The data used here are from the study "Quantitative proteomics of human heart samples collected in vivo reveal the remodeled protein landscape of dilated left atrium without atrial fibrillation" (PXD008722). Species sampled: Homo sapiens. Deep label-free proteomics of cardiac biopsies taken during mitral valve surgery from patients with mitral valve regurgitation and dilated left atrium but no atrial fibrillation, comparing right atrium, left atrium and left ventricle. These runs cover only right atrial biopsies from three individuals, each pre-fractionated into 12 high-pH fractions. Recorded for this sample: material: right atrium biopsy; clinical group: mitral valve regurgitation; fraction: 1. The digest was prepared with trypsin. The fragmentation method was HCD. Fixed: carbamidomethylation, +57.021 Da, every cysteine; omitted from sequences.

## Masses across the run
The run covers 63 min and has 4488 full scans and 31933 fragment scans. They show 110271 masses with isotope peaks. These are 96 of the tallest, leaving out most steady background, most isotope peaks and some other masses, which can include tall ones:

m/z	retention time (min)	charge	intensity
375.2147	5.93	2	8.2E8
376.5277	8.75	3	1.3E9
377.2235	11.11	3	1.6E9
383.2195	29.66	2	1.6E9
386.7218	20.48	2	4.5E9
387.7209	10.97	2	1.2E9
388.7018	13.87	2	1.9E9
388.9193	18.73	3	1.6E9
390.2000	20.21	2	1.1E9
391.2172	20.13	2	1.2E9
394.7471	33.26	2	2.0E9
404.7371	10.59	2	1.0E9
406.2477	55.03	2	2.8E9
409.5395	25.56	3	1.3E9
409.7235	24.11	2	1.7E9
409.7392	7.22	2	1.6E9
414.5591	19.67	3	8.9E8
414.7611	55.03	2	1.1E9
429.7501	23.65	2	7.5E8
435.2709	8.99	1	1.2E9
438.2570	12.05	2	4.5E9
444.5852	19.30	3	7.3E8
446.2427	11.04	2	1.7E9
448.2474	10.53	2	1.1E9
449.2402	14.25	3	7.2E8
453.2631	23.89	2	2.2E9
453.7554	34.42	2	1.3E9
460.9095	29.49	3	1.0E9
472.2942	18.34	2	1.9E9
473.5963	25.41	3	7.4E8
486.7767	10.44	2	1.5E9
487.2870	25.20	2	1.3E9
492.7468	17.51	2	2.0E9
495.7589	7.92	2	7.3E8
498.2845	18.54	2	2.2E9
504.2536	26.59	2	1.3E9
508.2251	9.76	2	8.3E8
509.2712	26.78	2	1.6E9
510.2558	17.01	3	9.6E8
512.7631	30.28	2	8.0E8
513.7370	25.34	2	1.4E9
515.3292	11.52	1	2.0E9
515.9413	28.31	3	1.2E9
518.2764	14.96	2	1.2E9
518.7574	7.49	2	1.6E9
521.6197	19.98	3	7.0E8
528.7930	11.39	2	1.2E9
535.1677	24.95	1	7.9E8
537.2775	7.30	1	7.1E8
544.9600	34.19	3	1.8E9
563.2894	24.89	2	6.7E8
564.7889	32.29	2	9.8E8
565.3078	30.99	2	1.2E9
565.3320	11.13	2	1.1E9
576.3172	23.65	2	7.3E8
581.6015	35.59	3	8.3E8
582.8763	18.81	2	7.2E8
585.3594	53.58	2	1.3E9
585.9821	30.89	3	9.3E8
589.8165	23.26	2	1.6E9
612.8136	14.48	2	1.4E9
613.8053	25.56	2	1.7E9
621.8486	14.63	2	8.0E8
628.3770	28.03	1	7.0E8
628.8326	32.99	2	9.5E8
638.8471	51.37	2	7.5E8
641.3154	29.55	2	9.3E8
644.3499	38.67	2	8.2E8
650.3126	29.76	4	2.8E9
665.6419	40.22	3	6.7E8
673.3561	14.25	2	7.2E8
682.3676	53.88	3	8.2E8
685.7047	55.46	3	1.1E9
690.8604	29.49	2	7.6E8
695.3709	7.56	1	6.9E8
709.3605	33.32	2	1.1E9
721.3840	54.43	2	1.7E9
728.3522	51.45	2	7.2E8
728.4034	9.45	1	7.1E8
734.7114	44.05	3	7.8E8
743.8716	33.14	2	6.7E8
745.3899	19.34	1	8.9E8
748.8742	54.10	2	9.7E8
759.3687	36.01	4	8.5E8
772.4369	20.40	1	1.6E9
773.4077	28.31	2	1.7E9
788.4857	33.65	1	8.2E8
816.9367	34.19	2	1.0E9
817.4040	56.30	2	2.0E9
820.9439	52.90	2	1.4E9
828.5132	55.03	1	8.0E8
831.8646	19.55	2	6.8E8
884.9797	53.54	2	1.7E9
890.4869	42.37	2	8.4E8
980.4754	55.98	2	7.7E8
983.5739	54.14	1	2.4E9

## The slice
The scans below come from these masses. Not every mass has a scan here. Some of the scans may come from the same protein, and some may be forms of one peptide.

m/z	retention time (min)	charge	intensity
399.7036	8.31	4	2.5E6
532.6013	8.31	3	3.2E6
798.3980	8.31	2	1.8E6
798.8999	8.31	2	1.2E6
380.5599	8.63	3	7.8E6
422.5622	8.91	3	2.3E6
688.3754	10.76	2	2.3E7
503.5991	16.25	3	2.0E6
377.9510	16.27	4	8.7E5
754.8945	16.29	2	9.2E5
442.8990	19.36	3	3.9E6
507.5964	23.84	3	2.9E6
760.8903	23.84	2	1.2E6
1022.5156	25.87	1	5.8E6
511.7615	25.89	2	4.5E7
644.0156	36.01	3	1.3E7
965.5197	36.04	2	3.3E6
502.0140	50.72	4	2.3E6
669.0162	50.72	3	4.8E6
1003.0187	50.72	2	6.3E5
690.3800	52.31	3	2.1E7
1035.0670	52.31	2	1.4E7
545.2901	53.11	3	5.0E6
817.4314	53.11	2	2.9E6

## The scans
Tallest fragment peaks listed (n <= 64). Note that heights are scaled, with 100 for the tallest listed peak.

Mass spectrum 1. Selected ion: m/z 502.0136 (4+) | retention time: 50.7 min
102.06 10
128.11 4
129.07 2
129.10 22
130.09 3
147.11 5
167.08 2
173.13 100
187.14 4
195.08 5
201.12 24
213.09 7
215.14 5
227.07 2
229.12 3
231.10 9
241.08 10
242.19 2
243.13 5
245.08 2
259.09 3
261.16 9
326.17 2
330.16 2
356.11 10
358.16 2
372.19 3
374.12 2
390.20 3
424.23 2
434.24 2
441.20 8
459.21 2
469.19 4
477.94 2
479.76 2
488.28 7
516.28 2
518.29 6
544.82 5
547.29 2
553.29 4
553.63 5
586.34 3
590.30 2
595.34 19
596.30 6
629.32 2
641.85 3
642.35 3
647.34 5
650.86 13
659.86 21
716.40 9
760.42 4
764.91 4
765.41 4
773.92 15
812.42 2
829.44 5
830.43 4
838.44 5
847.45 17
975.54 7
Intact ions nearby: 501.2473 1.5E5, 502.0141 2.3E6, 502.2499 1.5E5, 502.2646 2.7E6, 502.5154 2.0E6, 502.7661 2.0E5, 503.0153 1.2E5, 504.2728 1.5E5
Peptide: SLEEDLETLKSLEKENK (99%)
From: Nestin (NES, P48681)
Peak identities: 147.11 = y1, 261.16 = y2, 390.20 = y3, 518.29 = y4, 647.34 = y5, 760.42 = y6, 847.45 = y7, 424.23 = y7^2, 975.54 = y8, 488.28 = y8^2, 544.82 = y9^2, 595.34 = y10^2, 659.86 = y11^2, 716.40 = y12^2, 477.94 = y12^3, 773.92 = y13^2, 516.28 = y13^3, 838.44 = y14^2, 201.12 = b2, 330.16 = b3, 459.21 = b4, 129.10 = y1-H2O, 130.09 = y1-NH3, 372.19 = y3-H2O, 629.32 = y5-H2O, 829.44 = y7-H2O, 830.43 = y7-NH3, 479.76 = y8-NH3^2, 586.34 = y10-H2O^2, 650.86 = y11-H2O^2, 764.91 = y13-H2O^2, 765.41 = y13-NH3^2, 441.20 = b4-H2O, 173.13 = a2, 187.14 = internal TL-CO, 213.09 = internal ET-H2O, 215.14 = internal TL, 227.07 = internal ED-H2O, 229.12 = internal DL, 231.10 = internal ET, 241.08 = internal EE-H2O, 242.19 = internal LK, 243.13 = internal LE, 245.08 = internal ED, 259.09 = internal EE, 356.11 = internal EED-H2O, 358.16 = internal EDL, 374.12 = internal EED, 102.06 = imm. E

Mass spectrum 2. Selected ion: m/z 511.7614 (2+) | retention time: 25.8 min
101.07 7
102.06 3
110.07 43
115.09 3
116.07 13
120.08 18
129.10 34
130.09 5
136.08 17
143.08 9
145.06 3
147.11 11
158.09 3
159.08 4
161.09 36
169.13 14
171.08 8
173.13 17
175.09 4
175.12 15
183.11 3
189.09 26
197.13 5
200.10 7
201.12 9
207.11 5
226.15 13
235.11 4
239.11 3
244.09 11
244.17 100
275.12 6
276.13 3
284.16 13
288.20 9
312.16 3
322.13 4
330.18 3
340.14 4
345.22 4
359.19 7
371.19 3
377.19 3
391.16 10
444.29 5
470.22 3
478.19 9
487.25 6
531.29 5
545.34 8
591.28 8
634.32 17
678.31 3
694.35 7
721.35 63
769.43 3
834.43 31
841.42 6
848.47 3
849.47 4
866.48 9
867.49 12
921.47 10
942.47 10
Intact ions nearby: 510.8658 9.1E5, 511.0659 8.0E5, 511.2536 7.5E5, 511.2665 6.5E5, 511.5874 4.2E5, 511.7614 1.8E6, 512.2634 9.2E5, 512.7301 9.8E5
Peptide: TSLSFQDPK (99%)
From: Nestin (NES, P48681)
Peak identities: 147.11 = y1, 244.17 = y2, 359.19 = y3, 487.25 = y4, 634.32 = y5, 721.35 = y6, 834.43 = y7, 921.47 = y8, 189.09 = b2, 129.10 = y1-H2O, 130.09 = y1-NH3, 226.15 = y2-H2O, 470.22 = y4-NH3, 171.08 = b2-H2O, 284.16 = b3-H2O, 371.19 = b4-H2O, 161.09 = a2, 173.13 = internal SL-CO, 183.11 = internal SL-H2O, 201.12 = internal SL, 207.11 = internal SF-CO, 235.11 = internal SF, 244.09 = internal QD, 276.13 = internal FQ, 391.16 = internal FQD, 478.19 = internal SFQD, 101.07 = imm. Q, 120.08 = imm. F

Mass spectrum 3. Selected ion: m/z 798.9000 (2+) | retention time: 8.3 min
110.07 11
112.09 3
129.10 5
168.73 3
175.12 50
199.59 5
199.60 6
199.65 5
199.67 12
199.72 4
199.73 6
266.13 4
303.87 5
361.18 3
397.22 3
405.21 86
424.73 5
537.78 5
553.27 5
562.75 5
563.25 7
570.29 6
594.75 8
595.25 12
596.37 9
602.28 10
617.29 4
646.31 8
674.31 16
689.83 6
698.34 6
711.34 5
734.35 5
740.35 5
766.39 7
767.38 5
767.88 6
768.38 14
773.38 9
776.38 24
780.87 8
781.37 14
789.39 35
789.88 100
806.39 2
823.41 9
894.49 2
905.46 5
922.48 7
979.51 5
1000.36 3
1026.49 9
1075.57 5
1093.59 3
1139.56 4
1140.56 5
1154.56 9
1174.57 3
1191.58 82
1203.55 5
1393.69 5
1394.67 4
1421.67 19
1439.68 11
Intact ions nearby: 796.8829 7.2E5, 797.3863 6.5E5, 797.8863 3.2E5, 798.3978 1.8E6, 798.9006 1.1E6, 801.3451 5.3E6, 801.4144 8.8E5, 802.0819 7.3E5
Peptide: VTSHQNRVGPDTER as its M+1 isotope (99%)
From: Ubiquitin-like modifier-activating enzyme 1 (UBA1, P22314)
Peak identities: 175.12 = y1, 405.21 = y3, 617.29 = y5, 674.31 = y6, 773.38 = y7, 698.34 = y12^2, 553.27 = b5, 823.41 = b7, 922.48 = b8, 979.51 = b9, 1191.58 = b11, 1421.67 = b13, 711.34 = b13^2, 1026.49 = y9-NH3, 1154.56 = y10-NH3, 646.31 = y11-NH3^2, 689.83 = y12-NH3^2, 740.35 = y13-NH3^2, 806.39 = b7-NH3, 905.46 = b8-NH3, 1174.57 = b11-NH3, 894.49 = a8, 1393.69 = a13, 789.39 = precursor-H2O^2, 789.88 = precursor-NH3^2, 266.13 = internal HQ, 110.07 = imm. H, 112.09 = imm. R-NH3

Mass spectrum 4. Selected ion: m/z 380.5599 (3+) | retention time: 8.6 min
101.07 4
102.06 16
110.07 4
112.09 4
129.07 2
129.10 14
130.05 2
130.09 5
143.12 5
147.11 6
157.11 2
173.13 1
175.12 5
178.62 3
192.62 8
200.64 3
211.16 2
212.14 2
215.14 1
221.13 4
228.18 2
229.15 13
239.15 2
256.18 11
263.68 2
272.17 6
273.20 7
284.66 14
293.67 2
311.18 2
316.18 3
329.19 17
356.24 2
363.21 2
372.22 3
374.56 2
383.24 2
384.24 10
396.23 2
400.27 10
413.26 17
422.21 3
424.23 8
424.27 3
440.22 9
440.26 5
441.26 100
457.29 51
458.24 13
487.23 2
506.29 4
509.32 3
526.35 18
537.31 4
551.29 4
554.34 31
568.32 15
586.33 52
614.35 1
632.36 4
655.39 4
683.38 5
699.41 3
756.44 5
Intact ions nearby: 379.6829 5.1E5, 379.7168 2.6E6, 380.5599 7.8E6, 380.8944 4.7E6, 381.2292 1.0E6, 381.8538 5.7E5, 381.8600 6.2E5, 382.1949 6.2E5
Peptide: RVQGLEGPRK (99%)
From: Nestin (NES, P48681)
Peak identities: 147.11 = y1, 400.27 = y3, 200.64 = y3^2, 457.29 = y4, 229.15 = y4^2, 586.33 = y5, 293.67 = y5^2, 699.41 = y6, 756.44 = y7, 256.18 = b2, 384.24 = b3, 192.62 = b3^2, 441.26 = b4, 221.13 = b4^2, 554.34 = b5, 683.38 = b6, 129.10 = y1-H2O, 130.09 = y1-NH3, 383.24 = y3-NH3, 440.26 = y4-NH3, 568.32 = y5-H2O, 284.66 = y5-H2O^2, 239.15 = b2-NH3, 424.23 = b4-NH3, 537.31 = b5-NH3, 228.18 = a2, 356.24 = a3, 413.26 = a4, 526.35 = a5, 655.39 = a6, 374.56 = precursor-H2O^3, 311.18 = internal GPR, 440.22 = internal EGPR, 101.07 = imm. Q, 102.06 = imm. E, 112.09 = imm. R-NH3

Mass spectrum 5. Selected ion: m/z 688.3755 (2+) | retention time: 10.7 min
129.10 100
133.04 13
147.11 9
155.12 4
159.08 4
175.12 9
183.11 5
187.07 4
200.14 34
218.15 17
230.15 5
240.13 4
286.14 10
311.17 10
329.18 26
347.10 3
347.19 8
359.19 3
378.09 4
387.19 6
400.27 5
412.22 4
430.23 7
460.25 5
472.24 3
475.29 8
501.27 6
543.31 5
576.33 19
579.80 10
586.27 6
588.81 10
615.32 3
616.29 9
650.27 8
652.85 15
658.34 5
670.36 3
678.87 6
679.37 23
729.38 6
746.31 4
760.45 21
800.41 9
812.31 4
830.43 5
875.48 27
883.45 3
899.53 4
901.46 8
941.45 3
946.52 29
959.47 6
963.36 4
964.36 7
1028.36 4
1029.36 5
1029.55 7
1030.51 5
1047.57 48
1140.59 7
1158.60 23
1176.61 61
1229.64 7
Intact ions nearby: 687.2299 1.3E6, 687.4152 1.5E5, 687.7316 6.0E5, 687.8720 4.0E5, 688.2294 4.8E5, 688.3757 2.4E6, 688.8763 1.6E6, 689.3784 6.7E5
Peptide: AKETADAITKEAK (99%)
From: Receptor expression-enhancing protein 5 (REEP5, Q00765)
Peak identities: 147.11 = y1, 218.15 = y2, 347.19 = y3, 475.29 = y4, 576.33 = y5, 760.45 = y7, 875.48 = y8, 946.52 = y9, 1047.57 = y10, 1176.61 = y11, 588.81 = y11^2, 652.85 = y12^2, 200.14 = b2, 329.18 = b3, 430.23 = b4, 501.27 = b5, 616.29 = b6, 800.41 = b8, 901.46 = b9, 1029.55 = b10, 1158.60 = b11, 579.80 = b11^2, 1229.64 = b12, 615.32 = b12^2, 129.10 = y1-H2O, 183.11 = b2-NH3, 311.17 = b3-H2O, 412.22 = b4-H2O, 883.45 = b9-H2O, 1140.59 = b11-H2O, 679.37 = precursor-H2O^2, 159.08 = internal AD-CO, 187.07 = internal AD, 230.15 = internal TK, 359.19 = internal KET

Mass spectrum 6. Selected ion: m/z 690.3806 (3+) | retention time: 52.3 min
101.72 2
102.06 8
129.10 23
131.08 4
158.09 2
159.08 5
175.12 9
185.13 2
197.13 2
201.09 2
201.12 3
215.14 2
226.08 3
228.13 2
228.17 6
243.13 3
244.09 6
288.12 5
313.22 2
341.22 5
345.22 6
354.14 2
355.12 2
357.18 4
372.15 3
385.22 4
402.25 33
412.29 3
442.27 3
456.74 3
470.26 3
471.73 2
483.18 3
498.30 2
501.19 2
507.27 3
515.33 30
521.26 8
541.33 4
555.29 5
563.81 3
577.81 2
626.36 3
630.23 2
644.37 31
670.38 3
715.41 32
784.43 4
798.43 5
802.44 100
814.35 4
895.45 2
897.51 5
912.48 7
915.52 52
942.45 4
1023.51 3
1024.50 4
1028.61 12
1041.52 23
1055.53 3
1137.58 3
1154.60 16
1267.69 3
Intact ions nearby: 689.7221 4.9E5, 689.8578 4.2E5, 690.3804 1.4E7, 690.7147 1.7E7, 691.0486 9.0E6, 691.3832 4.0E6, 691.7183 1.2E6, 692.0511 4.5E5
Peptide: VKALEEQNELLSAELGGLR (95%)
From: Nestin (NES, P48681)
Peak identities: 175.12 = y1, 345.22 = y3, 402.25 = y4, 515.33 = y5, 644.37 = y6, 715.41 = y7, 802.44 = y8, 915.52 = y9, 1028.61 = y10, 228.17 = b2, 412.29 = b4, 541.33 = b5, 670.38 = b6, 798.43 = b7, 912.48 = b8, 456.74 = b8^2, 1041.52 = b9, 521.26 = b9^2, 1154.60 = b10, 577.81 = b10^2, 1267.69 = b11, 158.09 = y1-NH3, 385.22 = y4-NH3, 498.30 = y5-NH3, 626.36 = y6-H2O, 784.43 = y8-H2O, 897.51 = y9-H2O, 895.45 = b8-NH3, 1023.51 = b9-H2O, 1024.50 = b9-NH3, 1137.58 = b10-NH3, 131.08 = internal SA-CO, 159.08 = internal SA, 185.13 = internal AL, 201.09 = internal AE, 201.12 = internal LS, 215.14 = internal LE-CO, 226.08 = internal NE-H2O, 228.13 = internal LGG, 243.13 = internal LE, 244.09 = internal NE, 288.12 = internal SAE, 313.22 = internal KAL, 341.22 = internal LGGL, 354.14 = internal EQN-H2O, 357.18 = internal NEL, 372.15 = internal EQN, 442.27 = internal KALE, 470.26 = internal NELL, 501.19 = internal EEQN, 102.06 = imm. E

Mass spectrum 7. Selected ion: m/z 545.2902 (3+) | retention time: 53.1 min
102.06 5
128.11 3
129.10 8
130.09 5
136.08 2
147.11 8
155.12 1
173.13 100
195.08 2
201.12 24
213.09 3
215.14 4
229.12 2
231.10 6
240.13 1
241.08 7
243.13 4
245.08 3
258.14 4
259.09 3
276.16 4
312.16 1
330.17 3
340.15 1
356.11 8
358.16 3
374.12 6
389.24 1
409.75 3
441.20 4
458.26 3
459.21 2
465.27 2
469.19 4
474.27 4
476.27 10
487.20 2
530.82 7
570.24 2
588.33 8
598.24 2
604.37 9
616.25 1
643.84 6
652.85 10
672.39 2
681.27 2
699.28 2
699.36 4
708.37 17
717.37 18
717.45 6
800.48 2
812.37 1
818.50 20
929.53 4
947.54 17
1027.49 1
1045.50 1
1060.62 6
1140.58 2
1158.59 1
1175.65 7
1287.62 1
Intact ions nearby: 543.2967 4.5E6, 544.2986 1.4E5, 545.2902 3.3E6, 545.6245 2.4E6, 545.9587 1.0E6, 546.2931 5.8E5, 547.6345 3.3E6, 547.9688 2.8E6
Compared with scan 1, the neutral mass is about 371.18 Da lighter. The peaks in common include scan 1's b2, b3, b4 and y1. Moved by the same mass, divided by the ion's charge: scan 1's y5 to 276.16 (y2 here), y6 to 389.24 (y3 here), y7 to 476.27 (y4 here), y8 to 604.37 (y5 here), y10^2 to 409.75 (y7^2 here).
Peptide: SLEEDLETLKSLEK (99%)
From: Nestin (NES, P48681)
Peak identities: 147.11 = y1, 276.16 = y2, 389.24 = y3, 476.27 = y4, 604.37 = y5, 717.45 = y6, 818.50 = y7, 409.75 = y7^2, 947.54 = y8, 474.27 = y8^2, 1060.62 = y9, 530.82 = y9^2, 1175.65 = y10, 588.33 = y10^2, 652.85 = y11^2, 717.37 = y12^2, 201.12 = b2, 330.17 = b3, 459.21 = b4, 1158.59 = b10, 129.10 = y1-H2O, 130.09 = y1-NH3, 258.14 = y2-H2O, 458.26 = y4-H2O, 800.48 = y7-H2O, 929.53 = y8-H2O, 465.27 = y8-H2O^2, 643.84 = y11-H2O^2, 708.37 = y12-H2O^2, 312.16 = b3-H2O, 441.20 = b4-H2O, 1140.58 = b10-H2O, 173.13 = a2, 213.09 = internal ET-H2O, 215.14 = internal TL, 229.12 = internal DL, 231.10 = internal ET, 241.08 = internal EE-H2O, 243.13 = internal LE, 245.08 = internal ED, 259.09 = internal EE, 340.15 = internal EDL-H2O, 356.11 = internal EED-H2O, 358.16 = internal EDL, 374.12 = internal EED, 487.20 = internal LEED, 102.06 = imm. E

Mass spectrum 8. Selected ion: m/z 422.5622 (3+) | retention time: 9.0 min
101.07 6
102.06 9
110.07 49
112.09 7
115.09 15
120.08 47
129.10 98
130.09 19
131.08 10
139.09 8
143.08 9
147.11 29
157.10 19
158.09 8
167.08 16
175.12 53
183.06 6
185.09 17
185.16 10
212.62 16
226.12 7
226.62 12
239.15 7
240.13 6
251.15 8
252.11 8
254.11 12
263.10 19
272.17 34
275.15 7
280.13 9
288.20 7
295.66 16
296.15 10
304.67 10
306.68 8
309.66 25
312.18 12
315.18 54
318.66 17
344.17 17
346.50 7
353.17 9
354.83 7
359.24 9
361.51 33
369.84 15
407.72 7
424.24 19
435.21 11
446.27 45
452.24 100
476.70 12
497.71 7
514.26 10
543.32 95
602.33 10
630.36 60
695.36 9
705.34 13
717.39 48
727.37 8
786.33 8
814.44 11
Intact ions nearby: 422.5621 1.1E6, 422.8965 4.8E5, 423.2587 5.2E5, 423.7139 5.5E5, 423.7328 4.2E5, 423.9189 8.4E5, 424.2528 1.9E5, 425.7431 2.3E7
Peptide: SARHPSSPSALR (99%)
From: Vinexin (SORBS3, O60504)
Peak identities: 175.12 = y1, 288.20 = y2, 359.24 = y3, 446.27 = y4, 543.32 = y5, 272.17 = y5^2, 630.36 = y6, 717.39 = y7, 814.44 = y8, 407.72 = y8^2, 315.18 = b3, 158.09 = b3^2, 452.24 = b4, 226.62 = b4^2, 275.15 = b5^2, 318.66 = b6^2, 306.68 = y6-H2O^2, 435.21 = b4-NH3, 309.66 = b6-H2O^2, 705.34 = b7-H2O, 353.17 = b7-H2O^2, 131.08 = a2, 424.24 = a4, 157.10 = internal PS-CO, 167.08 = internal PS-H2O, 185.09 = internal PS, 110.07 = imm. H, 112.09 = imm. R-NH3

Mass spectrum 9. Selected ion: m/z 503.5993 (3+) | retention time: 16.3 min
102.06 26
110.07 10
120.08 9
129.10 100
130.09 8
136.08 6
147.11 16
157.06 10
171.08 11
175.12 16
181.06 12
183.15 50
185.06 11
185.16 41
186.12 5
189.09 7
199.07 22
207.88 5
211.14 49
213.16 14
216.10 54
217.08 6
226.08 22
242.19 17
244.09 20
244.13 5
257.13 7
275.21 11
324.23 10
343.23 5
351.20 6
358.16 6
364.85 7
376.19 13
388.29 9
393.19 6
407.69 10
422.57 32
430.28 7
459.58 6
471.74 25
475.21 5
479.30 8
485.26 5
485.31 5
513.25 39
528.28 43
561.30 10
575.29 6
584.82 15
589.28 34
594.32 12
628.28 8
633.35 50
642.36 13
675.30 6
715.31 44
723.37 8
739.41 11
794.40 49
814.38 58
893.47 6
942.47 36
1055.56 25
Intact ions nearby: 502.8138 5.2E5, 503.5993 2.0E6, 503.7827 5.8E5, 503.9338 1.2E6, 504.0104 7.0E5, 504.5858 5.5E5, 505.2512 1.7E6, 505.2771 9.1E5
Peptide: NEPIIKVSDHSNR (99%)
From: Protein transport protein Sec31A (SEC31A, O94979) (or a close relative)
Peak identities: 175.12 = y1, 376.19 = y3, 513.25 = y4, 257.13 = y4^2, 628.28 = y5, 715.31 = y6, 358.16 = y6^2, 814.38 = y7, 407.69 = y7^2, 942.47 = y8, 471.74 = y8^2, 1055.56 = y9, 528.28 = y9^2, 584.82 = y10^2, 633.35 = y11^2, 422.57 = y11^3, 244.09 = b2, 226.08 = b2-H2O, 216.10 = a2, 183.15 = internal PI-CO, 211.14 = internal PI, 242.19 = internal IK, 324.23 = internal PII, 102.06 = imm. E, 110.07 = imm. H

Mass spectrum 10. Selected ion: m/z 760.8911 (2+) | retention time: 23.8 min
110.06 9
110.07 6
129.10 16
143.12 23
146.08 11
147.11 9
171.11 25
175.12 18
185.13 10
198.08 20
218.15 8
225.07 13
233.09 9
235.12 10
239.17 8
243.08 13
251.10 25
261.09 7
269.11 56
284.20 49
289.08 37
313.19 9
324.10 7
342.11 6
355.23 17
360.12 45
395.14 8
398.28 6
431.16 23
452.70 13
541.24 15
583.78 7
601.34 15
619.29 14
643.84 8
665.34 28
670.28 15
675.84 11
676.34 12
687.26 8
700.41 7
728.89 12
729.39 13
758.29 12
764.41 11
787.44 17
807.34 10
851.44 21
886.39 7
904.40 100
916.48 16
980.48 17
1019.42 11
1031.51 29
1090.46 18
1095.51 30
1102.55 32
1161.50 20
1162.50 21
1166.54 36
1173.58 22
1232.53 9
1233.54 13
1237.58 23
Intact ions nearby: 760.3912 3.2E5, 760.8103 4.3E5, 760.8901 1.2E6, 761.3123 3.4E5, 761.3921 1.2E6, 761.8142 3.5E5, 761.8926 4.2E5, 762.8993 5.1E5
Peptide: GILAADESVGSM[Oxidation]AKR (99%)
From: Fructose-bisphosphate aldolase C (ALDOC, P09972)
Peak identities: 175.12 = y1, 665.34 = y6, 764.41 = y7, 851.44 = y8, 980.48 = y9, 1095.51 = y10, 1166.54 = y11, 583.78 = y11^2, 1237.58 = y12, 619.29 = y12^2, 675.84 = y13^2, 171.11 = b2, 284.20 = b3, 355.23 = b4, 601.34 = y6-CH4SO, 700.41 = y7-CH4SO, 787.44 = y8-CH4SO, 916.48 = y9-CH4SO, 1031.51 = y10-CH4SO, 1102.55 = y11-CH4SO, 1173.58 = y12-CH4SO, 643.84 = y13-CH4SO^2, 143.12 = a2, 728.89 = precursor-CH4SO^2, 676.34 = y13^2 iso1, 729.39 = precursor-CH4SO^2 iso1

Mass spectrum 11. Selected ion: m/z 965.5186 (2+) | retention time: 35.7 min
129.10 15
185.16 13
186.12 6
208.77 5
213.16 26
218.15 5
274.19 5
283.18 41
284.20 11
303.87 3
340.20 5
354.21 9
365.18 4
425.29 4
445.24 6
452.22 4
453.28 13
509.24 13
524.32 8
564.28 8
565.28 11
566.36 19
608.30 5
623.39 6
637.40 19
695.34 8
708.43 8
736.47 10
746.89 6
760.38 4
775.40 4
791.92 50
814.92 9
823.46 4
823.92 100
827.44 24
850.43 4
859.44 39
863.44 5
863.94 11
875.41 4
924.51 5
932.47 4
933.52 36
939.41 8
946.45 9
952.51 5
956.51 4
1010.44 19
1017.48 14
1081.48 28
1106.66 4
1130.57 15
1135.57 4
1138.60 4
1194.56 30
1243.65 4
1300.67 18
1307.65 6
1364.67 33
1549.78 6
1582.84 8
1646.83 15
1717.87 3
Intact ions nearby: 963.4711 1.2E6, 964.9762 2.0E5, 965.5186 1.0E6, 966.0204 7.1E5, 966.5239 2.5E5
Peptide: IVAPGKGILAADESVGSM[Oxidation]AK (99%)
From: Fructose-bisphosphate aldolase C (ALDOC, P09972)
Peak identities: 218.15 = y2, 365.18 = y3, 452.22 = y4, 509.24 = y5, 608.30 = y6, 695.34 = y7, 939.41 = y9, 1010.44 = y10, 1081.48 = y11, 1194.56 = y12, 1307.65 = y13, 1364.67 = y14, 746.89 = y15^2, 1549.78 = y16, 775.40 = y16^2, 1646.83 = y17, 823.92 = y17^2, 1717.87 = y18, 859.44 = y18^2, 213.16 = b2, 284.20 = b3, 566.36 = b6, 623.39 = b7, 736.47 = b8, 1106.66 = b12, 129.10 = y1-H2O, 445.24 = y5-CH4SO, 760.38 = y8-CH4SO, 875.41 = y9-CH4SO, 946.45 = y10-CH4SO, 1017.48 = y11-CH4SO, 1130.57 = y12-CH4SO, 1243.65 = y13-CH4SO, 1300.67 = y14-CH4SO, 1582.84 = y17-CH4SO, 791.92 = y17-CH4SO^2, 814.92 = y17-H2O^2, 827.44 = y18-CH4SO^2, 850.43 = y18-H2O^2, 185.16 = a2, 933.52 = precursor-CH4SO^2, 956.51 = precursor-H2O^2, 186.12 = internal GK, 283.18 = internal PGK, 340.20 = internal PGKG, 354.21 = internal APGK, 453.28 = internal PGKGI

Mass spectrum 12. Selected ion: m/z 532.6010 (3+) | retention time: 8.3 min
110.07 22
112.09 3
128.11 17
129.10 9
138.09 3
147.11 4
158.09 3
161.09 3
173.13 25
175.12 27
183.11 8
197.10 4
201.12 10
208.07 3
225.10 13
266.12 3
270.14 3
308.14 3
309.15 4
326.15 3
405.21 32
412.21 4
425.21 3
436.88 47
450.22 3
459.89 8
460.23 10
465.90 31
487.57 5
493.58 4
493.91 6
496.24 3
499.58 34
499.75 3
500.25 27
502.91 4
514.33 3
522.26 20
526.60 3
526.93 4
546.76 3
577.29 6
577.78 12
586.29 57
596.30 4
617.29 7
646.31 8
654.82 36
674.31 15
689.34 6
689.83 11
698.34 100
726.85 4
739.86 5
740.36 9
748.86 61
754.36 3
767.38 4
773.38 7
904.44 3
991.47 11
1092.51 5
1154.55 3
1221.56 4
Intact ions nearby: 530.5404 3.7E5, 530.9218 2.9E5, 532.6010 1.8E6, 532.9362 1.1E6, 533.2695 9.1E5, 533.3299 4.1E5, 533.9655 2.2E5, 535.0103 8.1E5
Peptide: VTSHQNRVGPDTER (99%)
From: Ubiquitin-like modifier-activating enzyme 1 (UBA1, P22314)
Peak identities: 175.12 = y1, 405.21 = y3, 617.29 = y5, 309.15 = y5^2, 674.31 = y6, 773.38 = y7, 522.26 = y9^2, 586.29 = y10^2, 654.82 = y11^2, 436.88 = y11^3, 698.34 = y12^2, 465.90 = y12^3, 748.86 = y13^2, 499.58 = y13^3, 201.12 = b2, 412.21 = b7^2, 596.30 = b11^2, 158.09 = y1-NH3, 1154.55 = y10-NH3, 577.29 = y10-H2O^2, 577.78 = y10-NH3^2, 646.31 = y11-NH3^2, 689.34 = y12-H2O^2, 689.83 = y12-NH3^2, 739.86 = y13-H2O^2, 740.36 = y13-NH3^2, 183.11 = b2-H2O, 270.14 = b3-H2O, 173.13 = a2, 526.60 = precursor-H2O^3, 526.93 = precursor-NH3^3, 197.10 = internal SH-CO, 225.10 = internal SH, 266.12 = internal HQ, 308.14 = internal TSH-H2O, 326.15 = internal TSH, 110.07 = imm. H, 112.09 = imm. R-NH3

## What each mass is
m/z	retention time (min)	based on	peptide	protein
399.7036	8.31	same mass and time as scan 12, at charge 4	VTSHQNRVGPDTER	UBA1
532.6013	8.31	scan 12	VTSHQNRVGPDTER	UBA1
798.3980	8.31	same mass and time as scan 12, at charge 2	VTSHQNRVGPDTER	UBA1
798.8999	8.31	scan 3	VTSHQNRVGPDTER as its M+1 isotope	UBA1
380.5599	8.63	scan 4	RVQGLEGPRK	NES
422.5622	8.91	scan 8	SARHPSSPSALR	SORBS3
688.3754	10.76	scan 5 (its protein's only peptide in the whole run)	AKETADAITKEAK	REEP5 (rests on one peptide)
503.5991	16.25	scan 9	NEPIIKVSDHSNR	SEC31A (or a close relative)
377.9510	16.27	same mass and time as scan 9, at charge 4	NEPIIKVSDHSNR	SEC31A (or a close relative)
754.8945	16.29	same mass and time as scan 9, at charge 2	NEPIIKVSDHSNR	SEC31A (or a close relative)
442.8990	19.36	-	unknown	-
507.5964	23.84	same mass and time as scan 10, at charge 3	GILAADESVGSM[Oxidation]AKR	ALDOC
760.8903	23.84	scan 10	GILAADESVGSM[Oxidation]AKR	ALDOC
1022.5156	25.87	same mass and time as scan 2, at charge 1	TSLSFQDPK	NES
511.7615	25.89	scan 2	TSLSFQDPK	NES
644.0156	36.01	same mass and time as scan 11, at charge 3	IVAPGKGILAADESVGSM[Oxidation]AK	ALDOC
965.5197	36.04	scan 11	IVAPGKGILAADESVGSM[Oxidation]AK	ALDOC
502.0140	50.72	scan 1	SLEEDLETLKSLEKENK	NES
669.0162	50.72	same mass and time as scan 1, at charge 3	SLEEDLETLKSLEKENK	NES
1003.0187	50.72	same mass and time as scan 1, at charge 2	SLEEDLETLKSLEKENK	NES
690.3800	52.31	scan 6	VKALEEQNELLSAELGGLR	NES
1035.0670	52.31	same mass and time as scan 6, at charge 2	VKALEEQNELLSAELGGLR	NES
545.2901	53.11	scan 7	SLEEDLETLKSLEK	NES
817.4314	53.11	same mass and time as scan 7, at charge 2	SLEEDLETLKSLEK	NES

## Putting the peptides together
- Scans 1, 2, 4, 6 and 7: 5 peptides of Nestin (NES, P48681). These scans cover residues 26-44, 322-330, 578-594 and 1133-1142 of its 1621 residues.
- Scans 10 and 11: 2 peptides of Fructose-bisphosphate aldolase C (ALDOC, P09972). These scans cover residues 23-43 of its 364 residues.